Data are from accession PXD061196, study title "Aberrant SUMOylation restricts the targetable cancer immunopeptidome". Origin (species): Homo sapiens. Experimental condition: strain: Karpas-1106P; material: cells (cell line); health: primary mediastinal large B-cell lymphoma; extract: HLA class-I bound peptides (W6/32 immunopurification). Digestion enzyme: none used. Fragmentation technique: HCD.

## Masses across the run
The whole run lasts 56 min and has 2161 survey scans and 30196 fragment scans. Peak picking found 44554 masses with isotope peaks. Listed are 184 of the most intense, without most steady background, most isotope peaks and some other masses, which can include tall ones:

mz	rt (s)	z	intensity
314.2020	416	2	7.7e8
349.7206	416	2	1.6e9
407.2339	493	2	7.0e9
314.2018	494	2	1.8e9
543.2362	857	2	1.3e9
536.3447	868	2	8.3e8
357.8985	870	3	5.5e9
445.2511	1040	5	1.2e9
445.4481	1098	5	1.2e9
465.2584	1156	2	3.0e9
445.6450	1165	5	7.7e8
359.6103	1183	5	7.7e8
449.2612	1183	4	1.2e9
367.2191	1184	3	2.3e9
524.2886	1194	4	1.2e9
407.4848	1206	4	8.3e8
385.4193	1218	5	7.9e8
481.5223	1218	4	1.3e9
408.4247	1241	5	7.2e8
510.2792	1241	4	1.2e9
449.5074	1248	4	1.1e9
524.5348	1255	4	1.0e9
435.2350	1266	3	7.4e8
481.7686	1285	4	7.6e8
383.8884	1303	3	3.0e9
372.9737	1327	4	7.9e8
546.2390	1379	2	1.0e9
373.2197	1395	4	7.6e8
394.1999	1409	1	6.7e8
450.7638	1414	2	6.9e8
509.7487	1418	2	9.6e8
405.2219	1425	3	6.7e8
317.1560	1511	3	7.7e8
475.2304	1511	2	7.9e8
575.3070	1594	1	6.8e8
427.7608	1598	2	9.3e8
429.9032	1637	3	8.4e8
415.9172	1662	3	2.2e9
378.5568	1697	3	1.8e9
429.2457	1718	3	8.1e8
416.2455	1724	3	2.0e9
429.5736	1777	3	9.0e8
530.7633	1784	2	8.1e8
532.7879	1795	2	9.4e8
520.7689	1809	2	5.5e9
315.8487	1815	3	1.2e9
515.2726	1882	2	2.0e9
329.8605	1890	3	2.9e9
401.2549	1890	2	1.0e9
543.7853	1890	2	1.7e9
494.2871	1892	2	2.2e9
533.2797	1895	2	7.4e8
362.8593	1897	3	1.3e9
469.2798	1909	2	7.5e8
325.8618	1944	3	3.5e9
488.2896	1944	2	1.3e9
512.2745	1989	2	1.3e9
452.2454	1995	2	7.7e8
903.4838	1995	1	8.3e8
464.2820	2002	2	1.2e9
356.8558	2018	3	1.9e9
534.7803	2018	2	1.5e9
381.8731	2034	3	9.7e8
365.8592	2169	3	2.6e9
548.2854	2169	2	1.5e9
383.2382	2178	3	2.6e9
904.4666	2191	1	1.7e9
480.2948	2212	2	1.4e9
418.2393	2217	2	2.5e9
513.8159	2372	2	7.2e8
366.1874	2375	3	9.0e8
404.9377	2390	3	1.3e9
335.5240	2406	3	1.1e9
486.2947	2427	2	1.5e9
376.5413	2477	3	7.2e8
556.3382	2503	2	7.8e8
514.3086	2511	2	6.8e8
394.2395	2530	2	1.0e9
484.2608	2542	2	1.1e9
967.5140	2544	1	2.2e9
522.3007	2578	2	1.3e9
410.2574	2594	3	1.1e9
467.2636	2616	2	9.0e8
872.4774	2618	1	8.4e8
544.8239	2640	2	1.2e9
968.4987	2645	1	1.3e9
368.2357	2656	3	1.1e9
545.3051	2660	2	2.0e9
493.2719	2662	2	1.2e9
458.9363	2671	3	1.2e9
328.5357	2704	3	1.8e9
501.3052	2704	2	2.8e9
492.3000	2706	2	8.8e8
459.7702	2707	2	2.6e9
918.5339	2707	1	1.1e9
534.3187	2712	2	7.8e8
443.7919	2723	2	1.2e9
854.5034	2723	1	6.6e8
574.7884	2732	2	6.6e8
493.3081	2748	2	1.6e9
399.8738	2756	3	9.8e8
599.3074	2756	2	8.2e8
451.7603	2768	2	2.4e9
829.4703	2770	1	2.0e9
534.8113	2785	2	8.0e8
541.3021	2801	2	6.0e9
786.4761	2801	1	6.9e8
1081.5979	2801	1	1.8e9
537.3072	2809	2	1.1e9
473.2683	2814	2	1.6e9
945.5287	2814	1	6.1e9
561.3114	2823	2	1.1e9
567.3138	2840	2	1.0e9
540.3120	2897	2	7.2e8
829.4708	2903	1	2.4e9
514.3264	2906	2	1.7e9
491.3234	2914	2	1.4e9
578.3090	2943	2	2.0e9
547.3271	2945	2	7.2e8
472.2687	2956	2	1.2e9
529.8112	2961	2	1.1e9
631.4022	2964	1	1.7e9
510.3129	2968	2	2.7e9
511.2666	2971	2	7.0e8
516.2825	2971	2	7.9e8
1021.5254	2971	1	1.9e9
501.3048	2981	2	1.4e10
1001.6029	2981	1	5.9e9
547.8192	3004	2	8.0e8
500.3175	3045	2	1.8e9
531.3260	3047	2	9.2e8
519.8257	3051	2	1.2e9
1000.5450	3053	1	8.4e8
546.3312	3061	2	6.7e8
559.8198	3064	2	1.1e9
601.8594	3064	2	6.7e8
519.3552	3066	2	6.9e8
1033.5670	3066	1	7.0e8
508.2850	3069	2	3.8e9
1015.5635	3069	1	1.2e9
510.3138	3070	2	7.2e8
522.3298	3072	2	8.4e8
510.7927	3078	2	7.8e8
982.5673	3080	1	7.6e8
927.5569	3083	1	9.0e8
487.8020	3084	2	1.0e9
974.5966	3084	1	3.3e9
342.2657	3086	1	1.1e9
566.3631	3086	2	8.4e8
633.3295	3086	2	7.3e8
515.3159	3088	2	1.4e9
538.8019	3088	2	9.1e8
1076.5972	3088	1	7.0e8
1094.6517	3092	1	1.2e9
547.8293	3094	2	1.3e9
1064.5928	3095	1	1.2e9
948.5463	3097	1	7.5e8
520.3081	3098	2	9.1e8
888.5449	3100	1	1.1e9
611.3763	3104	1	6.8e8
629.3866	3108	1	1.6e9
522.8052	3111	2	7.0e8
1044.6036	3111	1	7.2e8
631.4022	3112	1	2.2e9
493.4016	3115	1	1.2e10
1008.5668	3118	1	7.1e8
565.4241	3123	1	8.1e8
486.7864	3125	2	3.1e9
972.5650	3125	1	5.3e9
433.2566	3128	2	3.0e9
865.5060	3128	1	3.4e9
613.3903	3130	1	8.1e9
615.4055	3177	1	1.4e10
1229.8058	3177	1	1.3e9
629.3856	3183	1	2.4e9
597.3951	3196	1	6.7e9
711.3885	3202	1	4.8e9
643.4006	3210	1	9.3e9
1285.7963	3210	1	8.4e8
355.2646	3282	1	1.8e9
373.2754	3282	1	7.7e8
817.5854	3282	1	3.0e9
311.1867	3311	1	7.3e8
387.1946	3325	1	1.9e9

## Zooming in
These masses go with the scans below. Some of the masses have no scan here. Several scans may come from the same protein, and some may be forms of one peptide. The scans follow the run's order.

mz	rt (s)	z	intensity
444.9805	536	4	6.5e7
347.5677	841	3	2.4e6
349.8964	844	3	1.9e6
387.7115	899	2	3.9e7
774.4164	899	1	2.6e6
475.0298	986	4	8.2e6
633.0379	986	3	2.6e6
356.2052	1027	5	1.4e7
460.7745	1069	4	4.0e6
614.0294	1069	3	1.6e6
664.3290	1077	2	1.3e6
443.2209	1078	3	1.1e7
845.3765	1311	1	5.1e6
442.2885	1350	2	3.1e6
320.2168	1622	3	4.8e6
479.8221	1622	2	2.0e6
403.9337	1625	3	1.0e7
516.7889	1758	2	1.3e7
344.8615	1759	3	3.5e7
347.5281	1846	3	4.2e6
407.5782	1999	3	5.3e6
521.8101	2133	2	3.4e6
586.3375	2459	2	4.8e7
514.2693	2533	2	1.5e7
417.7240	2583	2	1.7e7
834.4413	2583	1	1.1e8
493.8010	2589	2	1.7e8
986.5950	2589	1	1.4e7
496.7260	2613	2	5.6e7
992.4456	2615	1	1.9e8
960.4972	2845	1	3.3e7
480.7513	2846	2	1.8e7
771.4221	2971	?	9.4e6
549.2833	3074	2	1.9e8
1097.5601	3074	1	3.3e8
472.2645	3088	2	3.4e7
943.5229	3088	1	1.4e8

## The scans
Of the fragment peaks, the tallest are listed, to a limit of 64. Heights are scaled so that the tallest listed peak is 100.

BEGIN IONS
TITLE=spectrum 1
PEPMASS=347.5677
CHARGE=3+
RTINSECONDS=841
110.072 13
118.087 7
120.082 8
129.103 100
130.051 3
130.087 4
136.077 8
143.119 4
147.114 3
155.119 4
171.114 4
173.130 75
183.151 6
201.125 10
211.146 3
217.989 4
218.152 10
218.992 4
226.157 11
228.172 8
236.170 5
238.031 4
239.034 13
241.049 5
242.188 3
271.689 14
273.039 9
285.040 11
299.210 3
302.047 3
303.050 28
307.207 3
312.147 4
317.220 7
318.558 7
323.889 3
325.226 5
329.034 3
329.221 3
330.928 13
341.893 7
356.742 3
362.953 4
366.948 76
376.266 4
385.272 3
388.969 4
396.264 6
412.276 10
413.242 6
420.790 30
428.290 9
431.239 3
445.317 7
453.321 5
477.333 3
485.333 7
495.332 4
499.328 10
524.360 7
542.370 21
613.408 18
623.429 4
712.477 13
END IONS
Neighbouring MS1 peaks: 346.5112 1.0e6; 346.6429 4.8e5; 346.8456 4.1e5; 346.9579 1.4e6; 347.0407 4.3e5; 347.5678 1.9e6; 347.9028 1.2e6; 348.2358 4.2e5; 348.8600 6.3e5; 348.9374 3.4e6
Best candidate: SLKVAPKVKA
Conf.: 99%
From: Cytochrome b-c1 complex subunit 2, mitochondrial (UQCRC2, P22695)
Explained peaks: {"a2": 173.130, "b2": 201.125, "y2": 218.152, "y5++": 271.689, "y3-H2O": 299.210, "y6++": 307.207, "y3": 317.220, "y9+++": 318.558, "internal PKV": 325.226, "b3": 329.221, "precursor-NH3+++": 341.893, "y7++": 356.742, "internal KVAP": 396.264, "b8++": 412.276, "y8++": 420.790, "b4": 428.290, "y4": 445.317, "internal PKVK": 453.321, "y9++": 477.333, "b5": 499.328, "y5": 542.370, "y6": 613.408, "y7": 712.477}

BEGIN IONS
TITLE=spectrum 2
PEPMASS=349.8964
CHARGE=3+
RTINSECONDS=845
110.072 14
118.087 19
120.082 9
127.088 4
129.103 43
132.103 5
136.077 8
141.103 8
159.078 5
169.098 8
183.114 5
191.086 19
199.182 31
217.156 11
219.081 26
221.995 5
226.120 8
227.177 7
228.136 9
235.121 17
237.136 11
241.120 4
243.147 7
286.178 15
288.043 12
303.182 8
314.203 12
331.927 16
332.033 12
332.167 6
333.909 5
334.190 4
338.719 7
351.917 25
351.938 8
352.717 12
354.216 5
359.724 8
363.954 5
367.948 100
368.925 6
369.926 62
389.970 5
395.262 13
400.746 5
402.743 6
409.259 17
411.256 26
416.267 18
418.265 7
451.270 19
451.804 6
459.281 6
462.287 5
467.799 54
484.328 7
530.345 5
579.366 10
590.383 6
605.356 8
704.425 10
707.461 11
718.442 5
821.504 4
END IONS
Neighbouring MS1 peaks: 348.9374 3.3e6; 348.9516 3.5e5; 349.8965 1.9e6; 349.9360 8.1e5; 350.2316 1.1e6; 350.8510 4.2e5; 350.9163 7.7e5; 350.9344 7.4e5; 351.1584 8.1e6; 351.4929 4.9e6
Best candidate: LLNKKPHVV
Conf.: 99%
From: Transcription elongation factor SPT6 (SUPT6H, Q7KZ85)
Explained peaks: {"immonium H": 110.072, "y1": 118.087, "a2": 199.182, "y2": 217.156, "b2": 227.177, "internal PHV": 334.190, "y3": 354.216, "y7-NH3++": 402.743, "y7++": 411.256, "b7++": 416.267, "y4": 451.270, "y8-NH3++": 459.281, "internal KPHV": 462.287, "y8++": 467.799, "internal LNKK": 484.328, "y5": 579.366, "y6": 707.461, "y7": 821.504}

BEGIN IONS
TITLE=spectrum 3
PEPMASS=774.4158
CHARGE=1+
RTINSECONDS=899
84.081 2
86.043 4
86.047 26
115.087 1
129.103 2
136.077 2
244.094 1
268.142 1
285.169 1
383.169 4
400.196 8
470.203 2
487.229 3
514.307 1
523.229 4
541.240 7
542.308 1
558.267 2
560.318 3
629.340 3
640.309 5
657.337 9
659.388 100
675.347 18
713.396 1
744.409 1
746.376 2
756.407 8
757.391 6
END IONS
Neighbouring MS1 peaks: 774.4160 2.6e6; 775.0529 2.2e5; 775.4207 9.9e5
Best candidate: DGARSAVV
Conf.: 98%
From: Putative lipid scramblase CLPTM1 (CLPTM1, O96005)
Explained peaks: {"b3": 244.094, "internal GAR": 285.169, "b4-NH3": 383.169, "b4": 400.196, "b5-NH3": 470.203, "b5": 487.229, "y5-NH3": 514.307, "b6-NH3": 541.240, "b6": 558.267, "a7": 629.340, "b7-NH3": 640.309, "b7": 657.337, "y7": 659.388, "precursor-H2O": 756.407, "precursor-NH3": 757.391}

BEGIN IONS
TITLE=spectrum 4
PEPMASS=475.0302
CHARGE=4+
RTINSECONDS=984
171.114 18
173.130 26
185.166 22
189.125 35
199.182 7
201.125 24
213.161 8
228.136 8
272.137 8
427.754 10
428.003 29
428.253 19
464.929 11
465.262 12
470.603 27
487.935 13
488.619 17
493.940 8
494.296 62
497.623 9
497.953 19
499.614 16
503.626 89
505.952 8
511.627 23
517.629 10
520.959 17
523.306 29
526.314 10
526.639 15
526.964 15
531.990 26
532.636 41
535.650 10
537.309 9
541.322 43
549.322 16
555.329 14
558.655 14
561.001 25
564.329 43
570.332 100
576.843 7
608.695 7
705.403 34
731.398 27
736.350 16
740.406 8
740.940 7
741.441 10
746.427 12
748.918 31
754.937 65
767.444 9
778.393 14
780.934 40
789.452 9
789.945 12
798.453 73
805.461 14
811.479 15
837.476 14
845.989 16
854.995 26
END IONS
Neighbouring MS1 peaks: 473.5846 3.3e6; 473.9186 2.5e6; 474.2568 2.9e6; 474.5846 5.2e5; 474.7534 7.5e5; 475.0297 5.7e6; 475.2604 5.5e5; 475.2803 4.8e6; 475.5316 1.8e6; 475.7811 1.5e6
Best candidate: APRKGKEKKEEQVISLG
Conf.: 90%
From: Small ribosomal subunit protein uS11 (RPS14, P62263)
Explained peaks: {"y2-H2O": 171.114, "y2": 189.125, "internal QVIS": 428.253, "b12+++": 470.603, "b13+++": 503.626, "b14+++": 541.322, "b15+++": 570.332, "b12++": 705.403, "b13-NH3++": 746.427, "b13++": 754.937, "b14++": 811.479, "b15-H2O++": 845.989, "b15++": 854.995}

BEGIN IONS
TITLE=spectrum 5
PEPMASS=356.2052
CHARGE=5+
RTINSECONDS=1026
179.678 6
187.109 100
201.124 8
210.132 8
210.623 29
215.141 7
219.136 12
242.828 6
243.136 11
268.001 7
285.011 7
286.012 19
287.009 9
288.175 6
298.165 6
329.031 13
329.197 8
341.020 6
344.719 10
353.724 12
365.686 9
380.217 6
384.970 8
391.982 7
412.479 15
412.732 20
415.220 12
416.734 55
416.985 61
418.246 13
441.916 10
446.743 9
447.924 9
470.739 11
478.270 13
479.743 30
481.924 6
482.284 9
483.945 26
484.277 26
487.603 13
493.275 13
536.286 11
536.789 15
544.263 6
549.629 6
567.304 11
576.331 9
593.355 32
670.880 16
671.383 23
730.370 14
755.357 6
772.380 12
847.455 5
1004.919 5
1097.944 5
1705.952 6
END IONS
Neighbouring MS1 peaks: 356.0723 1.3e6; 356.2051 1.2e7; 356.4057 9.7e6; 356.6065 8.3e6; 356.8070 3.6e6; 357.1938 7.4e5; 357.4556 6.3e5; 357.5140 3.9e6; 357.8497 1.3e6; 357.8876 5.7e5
Best candidate: unassigned

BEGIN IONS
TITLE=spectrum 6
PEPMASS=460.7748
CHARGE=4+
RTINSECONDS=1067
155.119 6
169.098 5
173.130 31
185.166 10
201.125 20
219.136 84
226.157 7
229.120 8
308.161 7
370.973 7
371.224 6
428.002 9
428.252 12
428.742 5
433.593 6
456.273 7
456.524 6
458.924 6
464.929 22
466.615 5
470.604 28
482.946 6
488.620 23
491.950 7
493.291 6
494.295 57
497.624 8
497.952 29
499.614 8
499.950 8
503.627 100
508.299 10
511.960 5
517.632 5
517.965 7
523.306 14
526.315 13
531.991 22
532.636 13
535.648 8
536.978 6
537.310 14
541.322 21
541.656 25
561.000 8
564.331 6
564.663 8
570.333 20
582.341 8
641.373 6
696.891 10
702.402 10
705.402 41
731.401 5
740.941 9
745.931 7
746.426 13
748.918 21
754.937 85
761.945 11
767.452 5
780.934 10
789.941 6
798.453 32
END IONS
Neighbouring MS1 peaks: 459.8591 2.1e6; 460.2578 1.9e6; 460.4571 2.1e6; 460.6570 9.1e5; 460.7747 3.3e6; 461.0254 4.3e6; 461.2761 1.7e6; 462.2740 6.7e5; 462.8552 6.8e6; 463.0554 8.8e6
Relative to scan 4, this peptide measures about 57.02 Da lighter. Shared peaks include scan 4's b12++, b12+++, b13++, b13+++, b14+++ and b15+++.
Best candidate: APRKGKEKKEEQVISL
Conf.: 90%
From: Small ribosomal subunit protein uS11 (RPS14, P62263)
Explained peaks: {"b2": 169.098, "y2-H2O": 201.125, "y2": 219.136, "internal QVIS": 428.252, "precursor-H2O++++": 456.273, "precursor-H2O++++ isotope": 456.524, "b12+++": 470.604, "b5-NH3": 493.291, "b13+++": 503.627, "b14+++": 541.322, "b14+++ isotope": 541.656, "b15+++": 570.333, "b11++": 641.373, "b12-NH3++": 696.891, "b12++": 705.402, "b13-H2O++": 745.931, "b13-NH3++": 746.426, "b13++": 754.937, "b7": 767.452}

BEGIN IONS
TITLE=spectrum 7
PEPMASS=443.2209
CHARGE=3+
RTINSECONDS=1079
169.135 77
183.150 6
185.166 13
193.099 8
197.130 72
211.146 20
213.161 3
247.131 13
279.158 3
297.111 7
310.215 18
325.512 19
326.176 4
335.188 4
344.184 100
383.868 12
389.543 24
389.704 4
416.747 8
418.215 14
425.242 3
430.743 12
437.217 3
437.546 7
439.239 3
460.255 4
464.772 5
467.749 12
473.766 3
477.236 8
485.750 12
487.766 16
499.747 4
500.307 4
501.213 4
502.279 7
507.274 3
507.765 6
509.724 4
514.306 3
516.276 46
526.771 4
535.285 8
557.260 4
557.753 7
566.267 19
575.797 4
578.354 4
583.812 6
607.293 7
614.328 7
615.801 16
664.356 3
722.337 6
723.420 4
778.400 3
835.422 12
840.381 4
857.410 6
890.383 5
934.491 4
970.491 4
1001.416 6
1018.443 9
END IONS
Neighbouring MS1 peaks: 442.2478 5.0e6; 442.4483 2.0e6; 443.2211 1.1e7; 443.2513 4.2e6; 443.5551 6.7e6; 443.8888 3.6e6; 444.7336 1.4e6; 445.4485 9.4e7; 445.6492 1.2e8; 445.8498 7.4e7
Best candidate: PVIQERHNGYD
Conf.: 99%
From: Creatine kinase U-type, mitochondrial (CKMT1A, P12532)
Explained peaks: {"a2": 169.135, "internal VI-CO": 185.166, "b2": 197.130, "internal VI": 213.161, "y2": 297.111, "b3": 310.215, "b7++": 430.743, "precursor-H2O+++": 437.217, "precursor-NH3+++": 437.546, "b8++": 487.766, "y8-NH3++": 501.213, "b9-H2O++": 507.274, "b9-NH3++": 507.765, "y8++": 509.724, "b9++": 516.276, "y9-H2O++": 557.260, "y9-NH3++": 557.753, "y9++": 566.267, "y10-NH3++": 607.293, "y10++": 615.801, "b6": 723.420, "y7": 890.383, "y8-NH3": 1001.416, "y8": 1018.443}

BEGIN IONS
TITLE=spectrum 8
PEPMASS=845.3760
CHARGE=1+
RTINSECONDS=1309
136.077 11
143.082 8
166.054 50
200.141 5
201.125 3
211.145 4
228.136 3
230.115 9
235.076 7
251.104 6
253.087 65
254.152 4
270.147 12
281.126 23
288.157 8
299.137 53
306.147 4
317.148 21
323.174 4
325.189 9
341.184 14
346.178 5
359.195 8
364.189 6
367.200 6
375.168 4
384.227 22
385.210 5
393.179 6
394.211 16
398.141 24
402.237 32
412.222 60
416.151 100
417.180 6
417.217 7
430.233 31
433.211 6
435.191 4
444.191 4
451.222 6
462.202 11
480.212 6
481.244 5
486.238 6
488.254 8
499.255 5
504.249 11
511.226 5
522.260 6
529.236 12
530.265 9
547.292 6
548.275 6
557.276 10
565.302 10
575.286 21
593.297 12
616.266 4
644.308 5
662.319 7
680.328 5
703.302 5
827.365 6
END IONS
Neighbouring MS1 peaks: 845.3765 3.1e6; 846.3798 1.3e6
Best candidate: AASSIYSM[+15.9949]
Conf.: 99%
From: Apoptosis-stimulating of p53 protein 2 (TP53BP2, Q13625)
Explained peaks: {"immonium Y": 136.077, "b2": 143.082, "y1": 166.054, "internal SI": 201.125, "b3": 230.115, "y2-H2O": 235.076, "internal YS": 251.104, "y2": 253.087, "internal SSI-H2O": 270.147, "internal SSI": 288.157, "b4-H2O": 299.137, "b4": 317.148, "internal SIY-H2O": 346.178, "internal ASSI": 359.195, "internal SIY": 364.189, "y3-H2O": 398.141, "a5": 402.237, "b5-H2O": 412.222, "y3": 416.151, "b5": 430.233, "internal SSIY": 451.222, "y4-H2O": 511.226, "y4": 529.236, "a6": 565.302, "b6-H2O": 575.286, "b6": 593.297, "y5": 616.266, "b7-H2O": 662.319, "b7": 680.328, "y6": 703.302, "precursor-H2O": 827.365}

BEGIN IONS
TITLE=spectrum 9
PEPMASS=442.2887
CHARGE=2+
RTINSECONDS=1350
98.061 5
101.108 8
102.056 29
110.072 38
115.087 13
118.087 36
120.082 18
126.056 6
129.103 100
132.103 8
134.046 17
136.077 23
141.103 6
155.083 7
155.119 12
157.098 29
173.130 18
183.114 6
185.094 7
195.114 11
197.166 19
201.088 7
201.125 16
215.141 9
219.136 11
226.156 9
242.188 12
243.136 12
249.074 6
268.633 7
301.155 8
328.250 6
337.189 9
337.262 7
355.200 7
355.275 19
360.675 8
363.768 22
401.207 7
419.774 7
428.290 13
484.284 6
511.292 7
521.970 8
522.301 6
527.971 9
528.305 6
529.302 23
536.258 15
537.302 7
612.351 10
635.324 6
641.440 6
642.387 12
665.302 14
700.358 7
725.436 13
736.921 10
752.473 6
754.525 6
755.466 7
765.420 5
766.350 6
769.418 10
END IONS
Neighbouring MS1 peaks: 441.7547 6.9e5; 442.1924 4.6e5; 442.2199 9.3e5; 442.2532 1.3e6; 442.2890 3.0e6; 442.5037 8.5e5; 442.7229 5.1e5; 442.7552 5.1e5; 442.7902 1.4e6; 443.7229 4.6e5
Best candidate: not identified

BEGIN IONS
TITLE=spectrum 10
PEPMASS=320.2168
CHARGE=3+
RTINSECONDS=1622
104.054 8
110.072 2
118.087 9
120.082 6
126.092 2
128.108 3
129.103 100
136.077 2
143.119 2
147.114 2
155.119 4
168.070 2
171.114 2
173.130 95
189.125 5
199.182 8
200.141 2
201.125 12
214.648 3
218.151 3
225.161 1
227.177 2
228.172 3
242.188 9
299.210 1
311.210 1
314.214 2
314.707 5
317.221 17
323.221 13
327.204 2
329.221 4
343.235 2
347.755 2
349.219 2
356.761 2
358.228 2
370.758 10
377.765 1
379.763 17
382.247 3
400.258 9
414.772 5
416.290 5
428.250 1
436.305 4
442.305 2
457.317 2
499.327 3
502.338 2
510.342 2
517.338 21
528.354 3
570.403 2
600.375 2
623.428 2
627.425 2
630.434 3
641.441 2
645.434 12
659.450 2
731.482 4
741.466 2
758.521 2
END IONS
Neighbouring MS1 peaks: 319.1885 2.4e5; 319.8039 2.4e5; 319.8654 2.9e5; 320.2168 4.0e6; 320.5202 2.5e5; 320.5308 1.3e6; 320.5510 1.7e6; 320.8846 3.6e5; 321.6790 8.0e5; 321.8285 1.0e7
Best candidate: SLLKTVKAV
Conf.: 98%
From: Talin-1 (TLN1, Q9Y490) (or a close relative)
Explained peaks: {"y1": 118.087, "y2-H2O": 171.114, "a2": 173.130, "y2": 189.125, "internal LL-CO": 199.182, "internal KA": 200.141, "b2": 201.125, "internal LL": 227.177, "internal VK": 228.172, "internal LK": 242.188, "y3-H2O": 299.210, "internal KTV-H2O": 311.210, "precursor-H2O+++": 314.214, "y6-NH3++": 314.707, "y3": 317.221, "y6++": 323.221, "internal KTV": 329.221, "internal LKT": 343.235, "y7-H2O++": 370.758, "y7++": 379.763, "internal TVKA": 400.258, "y4": 416.290, "y8++": 436.305, "b4": 442.305, "internal KTVK": 457.317, "y5-H2O": 499.327, "y5": 517.338, "y6-H2O": 627.425, "y6": 645.434, "y7": 758.521}

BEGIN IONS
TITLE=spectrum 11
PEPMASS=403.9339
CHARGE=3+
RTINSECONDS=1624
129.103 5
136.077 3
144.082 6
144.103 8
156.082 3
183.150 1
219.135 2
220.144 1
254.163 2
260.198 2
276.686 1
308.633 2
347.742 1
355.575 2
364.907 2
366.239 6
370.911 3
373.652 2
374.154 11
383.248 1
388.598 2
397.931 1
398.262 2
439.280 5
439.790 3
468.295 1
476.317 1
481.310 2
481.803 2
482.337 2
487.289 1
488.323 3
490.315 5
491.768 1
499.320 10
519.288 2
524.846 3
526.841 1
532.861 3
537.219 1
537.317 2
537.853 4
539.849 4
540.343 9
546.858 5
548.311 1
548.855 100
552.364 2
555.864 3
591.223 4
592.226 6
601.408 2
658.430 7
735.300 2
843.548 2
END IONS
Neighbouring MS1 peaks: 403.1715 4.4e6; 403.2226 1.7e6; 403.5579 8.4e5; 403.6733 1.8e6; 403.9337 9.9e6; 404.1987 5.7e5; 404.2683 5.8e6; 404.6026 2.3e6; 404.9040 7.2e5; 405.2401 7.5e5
Best candidate: LPRGKGIRLTV
Conf.: 99%
From: Small ribosomal subunit protein eS4, Y isoform 1 (RPS4Y1, P22090)
Explained peaks: {"a2": 183.150, "y2": 219.135, "internal PR": 254.163, "b5++": 276.686, "y10+++": 366.239, "precursor-H2O+++": 397.931, "precursor-NH3+++": 398.262, "internal PRGK": 439.280, "b8++": 439.790, "y4": 488.323, "b10-H2O++": 537.853, "y10-H2O++": 539.849, "y10-NH3++": 540.343, "b10++": 546.858, "y10++": 548.855, "b5": 552.364, "y5": 601.408, "y6": 658.430, "y8": 843.548}

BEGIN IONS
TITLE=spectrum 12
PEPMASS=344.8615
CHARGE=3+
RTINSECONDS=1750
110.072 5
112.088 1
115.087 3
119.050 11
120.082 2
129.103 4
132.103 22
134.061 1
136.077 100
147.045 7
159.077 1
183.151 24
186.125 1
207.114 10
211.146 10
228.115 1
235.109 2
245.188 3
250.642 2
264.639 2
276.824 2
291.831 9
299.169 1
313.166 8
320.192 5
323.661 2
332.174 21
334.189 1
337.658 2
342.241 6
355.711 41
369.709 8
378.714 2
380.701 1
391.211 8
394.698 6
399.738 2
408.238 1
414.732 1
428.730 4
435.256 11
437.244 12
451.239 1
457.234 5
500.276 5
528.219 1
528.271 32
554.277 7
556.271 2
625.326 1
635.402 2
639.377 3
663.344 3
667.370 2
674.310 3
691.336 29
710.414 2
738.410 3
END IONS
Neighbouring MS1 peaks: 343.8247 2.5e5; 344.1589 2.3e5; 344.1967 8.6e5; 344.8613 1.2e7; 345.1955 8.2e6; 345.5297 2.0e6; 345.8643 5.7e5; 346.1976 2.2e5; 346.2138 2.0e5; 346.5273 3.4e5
Best candidate: YAYRHPLI
Conf.: 99%
From: Gamma-adducin (ADD3, Q9UEY8)
Explained peaks: {"immonium H": 110.072, "immonium R-NH3": 112.088, "y1": 132.103, "immonium Y": 136.077, "internal PL-CO": 183.151, "a2": 207.114, "internal PL": 211.146, "b2": 235.109, "y2": 245.188, "b5-NH3++": 337.658, "y3": 342.241, "internal AYR": 391.211, "b6++": 394.698, "y6++": 399.738, "y7++": 435.256, "b7++": 451.239, "internal YRH": 457.234, "internal AYRH": 528.271, "b4": 554.277, "y5": 635.402, "a5": 663.344, "b5-NH3": 674.310, "b5": 691.336}

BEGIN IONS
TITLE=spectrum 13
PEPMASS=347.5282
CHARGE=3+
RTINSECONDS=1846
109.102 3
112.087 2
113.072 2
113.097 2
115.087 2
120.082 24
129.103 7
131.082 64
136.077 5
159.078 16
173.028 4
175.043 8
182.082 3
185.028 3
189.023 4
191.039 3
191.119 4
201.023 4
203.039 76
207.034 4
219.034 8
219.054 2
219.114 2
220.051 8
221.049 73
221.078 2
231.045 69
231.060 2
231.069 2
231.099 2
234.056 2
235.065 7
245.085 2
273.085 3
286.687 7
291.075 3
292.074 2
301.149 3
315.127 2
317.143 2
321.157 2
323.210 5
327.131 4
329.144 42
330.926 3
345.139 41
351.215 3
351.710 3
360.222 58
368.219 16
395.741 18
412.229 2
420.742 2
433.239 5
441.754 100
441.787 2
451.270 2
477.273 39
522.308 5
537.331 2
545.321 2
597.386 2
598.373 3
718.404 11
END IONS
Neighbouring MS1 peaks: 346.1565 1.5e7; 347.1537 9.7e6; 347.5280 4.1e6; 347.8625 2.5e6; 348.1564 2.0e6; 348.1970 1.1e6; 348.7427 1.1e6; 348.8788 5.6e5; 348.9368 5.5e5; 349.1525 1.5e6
Best candidate: SAFGRALRY
Conf.: 99%
From: Choline transporter-like protein 2 (SLC44A2, Q8IWA5)
Explained peaks: {"immonium R-NH3": 112.087, "immonium F": 120.082, "a2": 131.082, "immonium Y": 136.077, "b2": 159.078, "y1": 182.082, "y2-NH3": 321.157, "y6++": 368.219, "y7-NH3++": 433.239, "y7++": 441.754, "y3": 451.270, "y8++": 477.273, "y4": 522.308, "y6-NH3": 718.404}

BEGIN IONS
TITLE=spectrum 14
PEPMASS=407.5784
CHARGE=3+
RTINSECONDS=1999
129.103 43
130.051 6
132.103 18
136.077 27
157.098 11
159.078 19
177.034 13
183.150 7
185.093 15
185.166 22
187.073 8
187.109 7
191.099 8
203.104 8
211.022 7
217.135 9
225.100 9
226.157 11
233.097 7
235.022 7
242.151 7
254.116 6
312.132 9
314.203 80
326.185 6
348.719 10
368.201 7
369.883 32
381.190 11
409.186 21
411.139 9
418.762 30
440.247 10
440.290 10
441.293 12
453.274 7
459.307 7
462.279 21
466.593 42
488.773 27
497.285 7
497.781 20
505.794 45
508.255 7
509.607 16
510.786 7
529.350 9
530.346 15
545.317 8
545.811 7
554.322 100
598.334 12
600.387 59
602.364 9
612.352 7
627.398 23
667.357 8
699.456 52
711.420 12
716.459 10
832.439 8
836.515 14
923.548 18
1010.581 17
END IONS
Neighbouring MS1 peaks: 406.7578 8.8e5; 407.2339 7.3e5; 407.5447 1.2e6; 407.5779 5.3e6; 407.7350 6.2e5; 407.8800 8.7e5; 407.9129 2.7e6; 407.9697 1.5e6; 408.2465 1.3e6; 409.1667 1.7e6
Best candidate: LPSSHVARLQI
Conf.: 99%
From: Structural maintenance of chromosomes flexible hinge domain-containing protein 1 (SMCHD1, A6NHR9)
Explained peaks: {"y1": 132.103, "a2": 183.150, "y2-H2O": 242.151, "internal SSH": 312.132, "y10+++": 369.883, "internal PSSH": 409.186, "y7++": 418.762, "y8-H2O++": 453.274, "y8++": 462.279, "y9-NH3++": 497.285, "y9++": 505.794, "internal PSSHV": 508.255, "y4": 529.350, "b10++": 545.317, "y10-NH3++": 545.811, "y10++": 554.322, "y5": 600.387, "y6": 699.456, "y7": 836.515, "y8": 923.548, "y9": 1010.581}

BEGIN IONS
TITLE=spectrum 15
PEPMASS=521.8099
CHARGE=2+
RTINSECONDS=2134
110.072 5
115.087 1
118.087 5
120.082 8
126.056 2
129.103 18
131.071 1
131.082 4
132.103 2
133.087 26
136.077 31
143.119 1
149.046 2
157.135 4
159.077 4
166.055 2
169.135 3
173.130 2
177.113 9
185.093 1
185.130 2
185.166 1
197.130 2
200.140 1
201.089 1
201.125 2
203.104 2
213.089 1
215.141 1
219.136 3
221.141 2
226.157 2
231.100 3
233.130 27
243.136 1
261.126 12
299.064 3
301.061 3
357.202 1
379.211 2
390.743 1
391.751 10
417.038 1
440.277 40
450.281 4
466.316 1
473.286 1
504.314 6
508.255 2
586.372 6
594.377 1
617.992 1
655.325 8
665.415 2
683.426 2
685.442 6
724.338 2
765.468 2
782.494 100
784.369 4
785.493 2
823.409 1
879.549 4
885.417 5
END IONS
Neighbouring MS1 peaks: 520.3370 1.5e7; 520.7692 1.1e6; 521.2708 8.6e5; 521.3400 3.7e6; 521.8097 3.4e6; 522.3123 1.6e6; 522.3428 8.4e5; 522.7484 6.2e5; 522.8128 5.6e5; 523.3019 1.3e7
Best candidate: YPPVLRQAV
Conf.: 99%
From: Transcription elongation factor SPT6 (SUPT6H, Q7KZ85)
Explained peaks: {"y1": 118.087, "immonium Y": 136.077, "internal PV-CO": 169.135, "internal PV": 197.130, "a2": 233.130, "b2": 261.126, "y7++": 391.751, "y8++": 440.277, "internal PVLR": 466.316, "y4": 473.286, "y5": 586.372, "internal PVLRQ": 594.377, "internal PVLRQA": 665.415, "y6": 685.442, "y7-NH3": 765.468, "y7": 782.494, "y8": 879.549}

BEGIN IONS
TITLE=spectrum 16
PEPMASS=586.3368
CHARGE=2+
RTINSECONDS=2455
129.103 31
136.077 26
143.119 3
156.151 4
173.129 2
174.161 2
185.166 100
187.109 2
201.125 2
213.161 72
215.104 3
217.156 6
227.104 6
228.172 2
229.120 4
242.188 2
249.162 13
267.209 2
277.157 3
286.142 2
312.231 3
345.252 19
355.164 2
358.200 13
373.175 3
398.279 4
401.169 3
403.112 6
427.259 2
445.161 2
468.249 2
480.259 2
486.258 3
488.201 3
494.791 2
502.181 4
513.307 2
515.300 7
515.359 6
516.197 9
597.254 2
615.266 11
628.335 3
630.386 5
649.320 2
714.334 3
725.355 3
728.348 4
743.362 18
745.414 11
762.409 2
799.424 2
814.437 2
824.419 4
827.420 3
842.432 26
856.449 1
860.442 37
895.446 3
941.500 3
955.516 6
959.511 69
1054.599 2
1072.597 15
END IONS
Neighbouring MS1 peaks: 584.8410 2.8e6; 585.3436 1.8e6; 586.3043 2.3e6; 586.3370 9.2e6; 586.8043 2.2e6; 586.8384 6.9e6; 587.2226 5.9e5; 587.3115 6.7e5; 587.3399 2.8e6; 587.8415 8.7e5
Best candidate: VLVDDDGIKVV
Conf.: 99%
From: Transmembrane protein 106C (TMEM106C, Q9BVX2)
Explained peaks: {"a2": 185.166, "internal VD-CO": 187.109, "b2": 213.161, "internal VD": 215.104, "y2": 217.156, "internal KV": 228.172, "internal IK": 242.188, "internal DGI": 286.142, "b3": 312.231, "y3": 345.252, "internal GIKV": 398.279, "internal DDGI": 401.169, "internal DDDG": 403.112, "b4": 427.259, "internal VDDD": 445.161, "y9++": 480.259, "y5": 515.359, "y6": 630.386, "b7": 714.334, "y7": 745.414, "a8": 799.424, "b8": 827.420, "y8-H2O": 842.432, "y8": 860.442, "y9-H2O": 941.500, "b9": 955.516, "y9": 959.511, "y10": 1072.597}

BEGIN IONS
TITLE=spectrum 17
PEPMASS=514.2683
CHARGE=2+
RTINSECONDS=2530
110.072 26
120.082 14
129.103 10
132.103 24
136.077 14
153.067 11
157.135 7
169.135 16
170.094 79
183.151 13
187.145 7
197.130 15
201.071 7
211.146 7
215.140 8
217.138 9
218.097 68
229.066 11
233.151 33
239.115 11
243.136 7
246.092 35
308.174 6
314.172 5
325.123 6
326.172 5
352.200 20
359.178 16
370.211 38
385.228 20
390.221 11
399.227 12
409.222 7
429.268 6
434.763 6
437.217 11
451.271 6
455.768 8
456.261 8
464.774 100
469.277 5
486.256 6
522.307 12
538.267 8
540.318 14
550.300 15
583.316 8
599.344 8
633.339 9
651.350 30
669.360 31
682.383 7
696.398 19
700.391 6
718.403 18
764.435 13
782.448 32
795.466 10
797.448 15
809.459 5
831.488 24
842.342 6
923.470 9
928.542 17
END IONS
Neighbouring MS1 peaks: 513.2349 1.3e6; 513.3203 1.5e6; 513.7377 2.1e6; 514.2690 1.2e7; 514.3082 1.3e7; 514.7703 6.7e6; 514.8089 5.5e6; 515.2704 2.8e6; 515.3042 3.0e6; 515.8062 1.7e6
Best candidate: NMLEAVHTI
Conf.: 99%
From: Dual specificity protein kinase TTK (TTK, P33981)
Explained peaks: {"immonium H": 110.072, "y1": 132.103, "y2-H2O": 215.140, "a2": 218.097, "b2-NH3": 229.066, "y2": 233.151, "internal HT": 239.115, "internal LE": 243.136, "b2": 246.092, "internal AVH": 308.174, "internal LEA": 314.172, "y3-H2O": 352.200, "b3": 359.178, "y3": 370.211, "internal AVHT": 409.222, "internal EAVH": 437.217, "y4-H2O": 451.271, "y4": 469.277, "y5-H2O": 522.307, "y5": 540.318, "y6-H2O": 651.350, "y6": 669.360, "y7-H2O": 764.435, "y7": 782.448}

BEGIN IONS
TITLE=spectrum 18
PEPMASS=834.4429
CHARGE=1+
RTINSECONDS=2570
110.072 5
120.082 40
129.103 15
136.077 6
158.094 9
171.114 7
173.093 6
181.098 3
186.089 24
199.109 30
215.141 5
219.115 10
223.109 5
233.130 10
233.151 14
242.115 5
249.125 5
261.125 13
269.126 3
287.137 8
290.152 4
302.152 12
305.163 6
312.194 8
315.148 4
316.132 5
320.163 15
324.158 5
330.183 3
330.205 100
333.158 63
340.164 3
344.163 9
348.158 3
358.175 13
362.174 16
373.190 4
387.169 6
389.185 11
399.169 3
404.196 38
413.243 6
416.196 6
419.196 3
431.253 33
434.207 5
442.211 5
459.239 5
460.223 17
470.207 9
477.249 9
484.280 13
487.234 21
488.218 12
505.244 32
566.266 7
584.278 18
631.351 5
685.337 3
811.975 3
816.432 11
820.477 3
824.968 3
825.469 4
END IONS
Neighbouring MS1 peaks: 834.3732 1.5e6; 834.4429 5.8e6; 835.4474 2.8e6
Best candidate: NAFATPTI
Conf.: 99%
From: Transcription elongation factor SPT6 (SUPT6H, Q7KZ85)
Explained peaks: {"immonium F": 120.082, "a2": 158.094, "internal TP-CO": 171.114, "internal AT": 173.093, "internal TP-H2O": 181.098, "b2": 186.089, "internal TP": 199.109, "y2-H2O": 215.141, "internal AF": 219.115, "y2": 233.151, "internal AFA": 290.152, "internal FAT-H2O": 302.152, "a3": 305.163, "y3-H2O": 312.194, "internal FAT": 320.163, "y3": 330.205, "b3": 333.158, "b4-NH3": 387.169, "b4": 404.196, "y4-H2O": 413.243, "y4": 431.253, "a5": 477.249, "y5-H2O": 484.280, "b5-H2O": 487.234, "b5-NH3": 488.218, "b5": 505.244, "y6-H2O": 631.351, "b7-H2O": 685.337, "precursor-H2O": 816.432}

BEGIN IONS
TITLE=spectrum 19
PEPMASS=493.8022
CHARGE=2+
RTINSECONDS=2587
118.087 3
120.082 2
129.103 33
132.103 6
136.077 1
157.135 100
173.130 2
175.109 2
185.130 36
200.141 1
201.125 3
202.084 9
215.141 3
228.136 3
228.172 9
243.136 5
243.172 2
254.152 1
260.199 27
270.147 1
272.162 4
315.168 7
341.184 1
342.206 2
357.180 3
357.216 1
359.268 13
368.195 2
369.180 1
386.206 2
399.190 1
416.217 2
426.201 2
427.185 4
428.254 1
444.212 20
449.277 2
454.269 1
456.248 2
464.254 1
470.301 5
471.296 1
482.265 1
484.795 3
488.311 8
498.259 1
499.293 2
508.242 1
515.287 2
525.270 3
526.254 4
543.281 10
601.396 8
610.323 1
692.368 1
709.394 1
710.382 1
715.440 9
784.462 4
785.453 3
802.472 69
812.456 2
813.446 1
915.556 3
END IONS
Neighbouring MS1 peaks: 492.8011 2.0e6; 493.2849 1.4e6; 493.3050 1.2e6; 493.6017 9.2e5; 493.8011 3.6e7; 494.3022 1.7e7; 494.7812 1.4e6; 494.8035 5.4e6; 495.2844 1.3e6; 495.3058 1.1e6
Best candidate: ALSNLEVKL
Conf.: 99%
From: Fermitin family homolog 3 (FERMT3, Q86UX7)
Explained peaks: {"y1": 132.103, "a2": 157.135, "internal LS-CO": 173.130, "b2": 185.130, "internal NL-CO": 200.141, "internal LS": 201.125, "internal SN": 202.084, "internal LE-CO": 215.141, "internal NL": 228.136, "internal VK": 228.172, "internal LE": 243.136, "y2-NH3": 243.172, "b3-H2O": 254.152, "y2": 260.199, "b3": 272.162, "internal LSN": 315.168, "internal LEV": 342.206, "internal NLE": 357.180, "internal EVK": 357.216, "y3": 359.268, "b4-H2O": 368.195, "b4-NH3": 369.180, "b4": 386.206, "b8++": 428.254, "internal SNLE": 444.212, "y8-H2O++": 449.277, "internal NLEV": 456.248, "y4-H2O": 470.301, "a5": 471.296, "b5-NH3": 482.265, "precursor-H2O++": 484.795, "y4": 488.311, "b5": 499.293, "y5": 601.396, "b6-H2O": 610.323, "b7-H2O": 709.394, "b7-NH3": 710.382, "y6": 715.440, "y7-H2O": 784.462, "y7-NH3": 785.453, "y7": 802.472, "y8": 915.556}

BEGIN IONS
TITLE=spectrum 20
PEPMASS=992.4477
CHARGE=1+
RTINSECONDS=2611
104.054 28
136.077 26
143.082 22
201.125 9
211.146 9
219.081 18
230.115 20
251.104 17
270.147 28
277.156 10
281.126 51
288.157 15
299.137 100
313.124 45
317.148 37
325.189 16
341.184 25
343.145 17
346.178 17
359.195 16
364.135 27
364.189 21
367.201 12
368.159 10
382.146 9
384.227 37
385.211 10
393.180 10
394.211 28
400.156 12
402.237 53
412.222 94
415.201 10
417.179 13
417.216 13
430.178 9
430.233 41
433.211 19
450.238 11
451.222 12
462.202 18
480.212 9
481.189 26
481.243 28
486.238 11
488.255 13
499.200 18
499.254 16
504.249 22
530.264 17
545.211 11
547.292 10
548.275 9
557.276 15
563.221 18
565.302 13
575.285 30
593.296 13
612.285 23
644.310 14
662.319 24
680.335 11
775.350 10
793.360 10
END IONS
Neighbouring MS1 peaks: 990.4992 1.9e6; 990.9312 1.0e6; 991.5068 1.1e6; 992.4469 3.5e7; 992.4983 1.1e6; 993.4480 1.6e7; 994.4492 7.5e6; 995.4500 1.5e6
Relative to scan 8, the neutral mass is about 147.07 Da heavier. The peaks in common include that scan's b2, b3, b4, b5, b6 and b7. Moved by the same mass: scan 8's y1 to 313.124 (y2 here), y2 to 400.156 (y3 here), y3 to 563.221 (y4 here).
Best candidate: AASSIYSMY
Conf.: 99%
From: Apoptosis-stimulating of p53 protein 2 (TP53BP2, Q13625)
Explained peaks: {"immonium M": 104.054, "immonium Y": 136.077, "b2": 143.082, "b3": 230.115, "internal SSI-H2O": 270.147, "internal SSI": 288.157, "b4-H2O": 299.137, "y2": 313.124, "b4": 317.148, "internal SIY-H2O": 346.178, "internal ASSI": 359.195, "internal SIY": 364.189, "y3-H2O": 382.146, "y3": 400.156, "a5": 402.237, "b5-H2O": 412.222, "b5": 430.233, "internal SSIY": 451.222, "y4-H2O": 545.211, "y4": 563.221, "a6": 565.302, "b6-H2O": 575.285, "b6": 593.296, "b7-H2O": 662.319, "b7": 680.335, "b8-H2O": 793.360}

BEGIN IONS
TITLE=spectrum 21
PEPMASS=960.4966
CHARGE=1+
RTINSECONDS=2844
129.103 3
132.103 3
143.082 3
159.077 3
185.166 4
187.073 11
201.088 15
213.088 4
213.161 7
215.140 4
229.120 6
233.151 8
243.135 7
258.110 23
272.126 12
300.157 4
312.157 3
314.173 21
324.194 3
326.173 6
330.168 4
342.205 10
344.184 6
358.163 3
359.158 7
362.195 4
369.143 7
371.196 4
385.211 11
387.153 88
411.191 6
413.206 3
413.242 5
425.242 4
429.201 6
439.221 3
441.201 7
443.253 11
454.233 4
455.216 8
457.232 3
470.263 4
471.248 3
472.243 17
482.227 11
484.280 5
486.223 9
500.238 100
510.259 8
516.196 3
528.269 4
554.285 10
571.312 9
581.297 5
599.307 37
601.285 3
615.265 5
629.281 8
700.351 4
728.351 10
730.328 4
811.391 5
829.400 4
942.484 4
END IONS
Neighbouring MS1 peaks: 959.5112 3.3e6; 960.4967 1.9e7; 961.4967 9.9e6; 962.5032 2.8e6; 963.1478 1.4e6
Best candidate: DAAELVETI
Conf.: 99%
From: Pyridoxal-dependent decarboxylase domain-containing protein 1 (PDXDC1, Q6P996)
Explained peaks: {"y1": 132.103, "internal AA": 143.082, "a2": 159.077, "internal LV-CO": 185.166, "b2": 187.073, "internal AE": 201.088, "internal LV": 213.161, "y2-H2O": 215.140, "internal VE": 229.120, "y2": 233.151, "internal EL": 243.135, "b3": 258.110, "internal AAE": 272.126, "internal VET-H2O": 312.157, "internal AEL": 314.173, "internal ELV-H2O": 324.194, "internal VET": 330.168, "internal ELV": 342.205, "y3-H2O": 344.184, "a4": 359.158, "y3": 362.195, "b4-H2O": 369.143, "internal AAEL": 385.211, "b4": 387.153, "internal AELV": 413.242, "y4-H2O": 443.253, "internal ELVE": 471.248, "a5": 472.243, "b5-H2O": 482.227, "b5": 500.238, "a6": 571.312, "b6-H2O": 581.297, "b6": 599.307, "a7": 700.351, "b7": 728.351, "b8-H2O": 811.391, "b8": 829.400, "precursor-H2O": 942.484}

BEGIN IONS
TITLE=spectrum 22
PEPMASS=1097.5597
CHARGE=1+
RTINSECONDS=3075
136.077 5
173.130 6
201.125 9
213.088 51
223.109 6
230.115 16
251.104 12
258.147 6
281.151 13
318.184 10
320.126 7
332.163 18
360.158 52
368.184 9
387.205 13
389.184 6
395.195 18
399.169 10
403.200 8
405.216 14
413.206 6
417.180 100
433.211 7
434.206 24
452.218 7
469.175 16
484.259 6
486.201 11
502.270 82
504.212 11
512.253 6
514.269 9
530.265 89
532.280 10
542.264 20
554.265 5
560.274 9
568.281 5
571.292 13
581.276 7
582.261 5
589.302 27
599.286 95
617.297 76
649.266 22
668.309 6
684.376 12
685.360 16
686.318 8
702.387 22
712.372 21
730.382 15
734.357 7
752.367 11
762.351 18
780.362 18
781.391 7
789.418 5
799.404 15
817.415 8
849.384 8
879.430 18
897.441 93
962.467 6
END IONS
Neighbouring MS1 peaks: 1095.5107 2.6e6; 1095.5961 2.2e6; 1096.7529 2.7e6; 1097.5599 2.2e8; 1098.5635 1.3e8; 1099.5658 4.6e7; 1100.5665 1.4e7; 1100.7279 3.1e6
Best candidate: SLPDFGISYV
Conf.: 99%
From: Fermitin family homolog 3 (FERMT3, Q86UX7)
Explained peaks: {"immonium Y": 136.077, "a2": 173.130, "b2": 201.125, "internal GIS": 258.147, "y2": 281.151, "internal FGI": 318.184, "internal DFG": 320.126, "internal PDF": 360.158, "y3": 368.184, "internal FGIS": 405.216, "b4": 413.206, "internal PDFG": 417.180, "internal DFGI": 433.211, "internal PDFGI": 530.265, "a5": 532.280, "b5-H2O": 542.264, "b5": 560.274, "a6": 589.302, "b6-H2O": 599.286, "b6": 617.297, "y6": 685.360, "a7": 702.387, "b7-H2O": 712.372, "b7": 730.382, "a8": 789.418, "b8-H2O": 799.404, "b8": 817.415, "y8-H2O": 879.430, "y8": 897.441, "b9-H2O": 962.467}

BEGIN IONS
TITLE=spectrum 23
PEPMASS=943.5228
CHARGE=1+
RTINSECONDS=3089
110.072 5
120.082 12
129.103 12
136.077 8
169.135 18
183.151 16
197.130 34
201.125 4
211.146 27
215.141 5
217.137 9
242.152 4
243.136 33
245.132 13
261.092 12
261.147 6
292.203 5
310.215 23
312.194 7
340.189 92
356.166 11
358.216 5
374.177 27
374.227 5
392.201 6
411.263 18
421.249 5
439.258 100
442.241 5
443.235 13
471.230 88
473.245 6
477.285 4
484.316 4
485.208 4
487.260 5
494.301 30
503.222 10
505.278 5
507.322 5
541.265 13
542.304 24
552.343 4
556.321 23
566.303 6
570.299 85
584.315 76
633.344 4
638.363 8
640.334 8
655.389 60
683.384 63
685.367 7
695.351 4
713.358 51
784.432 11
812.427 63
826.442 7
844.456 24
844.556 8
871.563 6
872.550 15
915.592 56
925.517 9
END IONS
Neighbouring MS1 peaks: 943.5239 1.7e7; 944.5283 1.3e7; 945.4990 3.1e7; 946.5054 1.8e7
Best candidate: VPLEMLEI
Conf.: 95%
From: Dual specificity protein kinase TTK (TTK, P33981)
Explained peaks: {"a2": 169.135, "b2": 197.130, "y2-H2O": 243.136, "y2": 261.147, "b3": 310.215, "internal PLE": 340.189, "internal LEM-H2O": 356.166, "internal LEM": 374.177, "y3": 374.227, "a4": 411.263, "b4-H2O": 421.249, "b4": 439.258, "internal PLEM": 471.230, "y4-H2O": 487.260, "internal EMLE": 503.222, "y4": 505.278, "a5": 542.304, "b5": 570.299, "internal PLEML": 584.315, "a6": 655.389, "b6": 683.384, "internal PLEMLE": 713.358, "a7": 784.432, "b7": 812.427, "y7-H2O": 826.442, "y7": 844.456, "precursor-H2O": 925.517}

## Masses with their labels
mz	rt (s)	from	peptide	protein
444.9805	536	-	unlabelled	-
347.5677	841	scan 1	SLKVAPKVKA	UQCRC2
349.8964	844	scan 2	LLNKKPHVV	SUPT6H
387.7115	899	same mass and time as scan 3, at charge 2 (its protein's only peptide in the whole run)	DGARSAVV	CLPTM1 (rests on one peptide)
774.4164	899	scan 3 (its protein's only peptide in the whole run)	DGARSAVV	CLPTM1 (rests on one peptide)
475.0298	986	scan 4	APRKGKEKKEEQVISLG	RPS14
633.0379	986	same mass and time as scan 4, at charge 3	APRKGKEKKEEQVISLG	RPS14
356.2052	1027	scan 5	unlabelled	-
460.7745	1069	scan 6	APRKGKEKKEEQVISL	RPS14
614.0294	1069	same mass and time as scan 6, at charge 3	APRKGKEKKEEQVISL	RPS14
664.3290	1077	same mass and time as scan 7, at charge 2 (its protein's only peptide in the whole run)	PVIQERHNGYD	CKMT1A (rests on one peptide)
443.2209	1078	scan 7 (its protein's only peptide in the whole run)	PVIQERHNGYD	CKMT1A (rests on one peptide)
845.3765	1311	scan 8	AASSIYSM[+15.9949]	TP53BP2
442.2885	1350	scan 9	unlabelled	-
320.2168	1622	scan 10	SLLKTVKAV	TLN1 (or a close relative)
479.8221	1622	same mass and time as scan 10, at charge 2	SLLKTVKAV	TLN1 (or a close relative)
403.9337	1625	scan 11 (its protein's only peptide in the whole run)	LPRGKGIRLTV	RPS4Y1 (rests on one peptide)
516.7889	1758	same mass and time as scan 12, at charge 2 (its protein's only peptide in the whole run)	YAYRHPLI	ADD3 (rests on one peptide)
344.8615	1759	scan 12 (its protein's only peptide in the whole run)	YAYRHPLI	ADD3 (rests on one peptide)
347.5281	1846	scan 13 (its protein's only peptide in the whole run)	SAFGRALRY	SLC44A2 (rests on one peptide)
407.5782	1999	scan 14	LPSSHVARLQI	SMCHD1
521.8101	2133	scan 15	YPPVLRQAV	SUPT6H
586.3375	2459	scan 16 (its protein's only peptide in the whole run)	VLVDDDGIKVV	TMEM106C (rests on one peptide)
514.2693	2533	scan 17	NMLEAVHTI	TTK
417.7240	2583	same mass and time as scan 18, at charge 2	NAFATPTI	SUPT6H
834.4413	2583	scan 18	NAFATPTI	SUPT6H
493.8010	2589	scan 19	ALSNLEVKL	FERMT3
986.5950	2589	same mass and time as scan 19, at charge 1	ALSNLEVKL	FERMT3
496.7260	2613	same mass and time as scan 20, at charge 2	AASSIYSMY	TP53BP2
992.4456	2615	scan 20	AASSIYSMY	TP53BP2
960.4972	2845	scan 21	DAAELVETI	PDXDC1
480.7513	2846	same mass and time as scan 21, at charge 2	DAAELVETI	PDXDC1
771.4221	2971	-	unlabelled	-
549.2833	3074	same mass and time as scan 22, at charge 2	SLPDFGISYV	FERMT3
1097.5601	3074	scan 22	SLPDFGISYV	FERMT3
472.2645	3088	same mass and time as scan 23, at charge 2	VPLEMLEI	TTK
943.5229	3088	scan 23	VPLEMLEI	TTK

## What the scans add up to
- Scans 2, 15 and 18: 3 peptides of Transcription elongation factor SPT6 (SUPT6H, Q7KZ85). These scans cover residues 323-330, 840-848 and 906-914 of its 1726 residues.
- Scans 4 and 6: 2 peptides of Small ribosomal subunit protein uS11 (RPS14, P62263). These scans cover residues 2-18 of its 151 residues.
- Scans 8 and 20: 2 peptides of Apoptosis-stimulating of p53 protein 2 (TP53BP2, Q13625). These scans cover residues 605-613 of its 1128 residues.
- Scans 17 and 23: 2 peptides of Dual specificity protein kinase TTK (TTK, P33981). These scans cover residues 175-182 and 630-638 of its 857 residues.
- Scans 19 and 22: 2 peptides of Fermitin family homolog 3 (FERMT3, Q86UX7). These scans cover residues 326-334 and 549-558 of its 667 residues.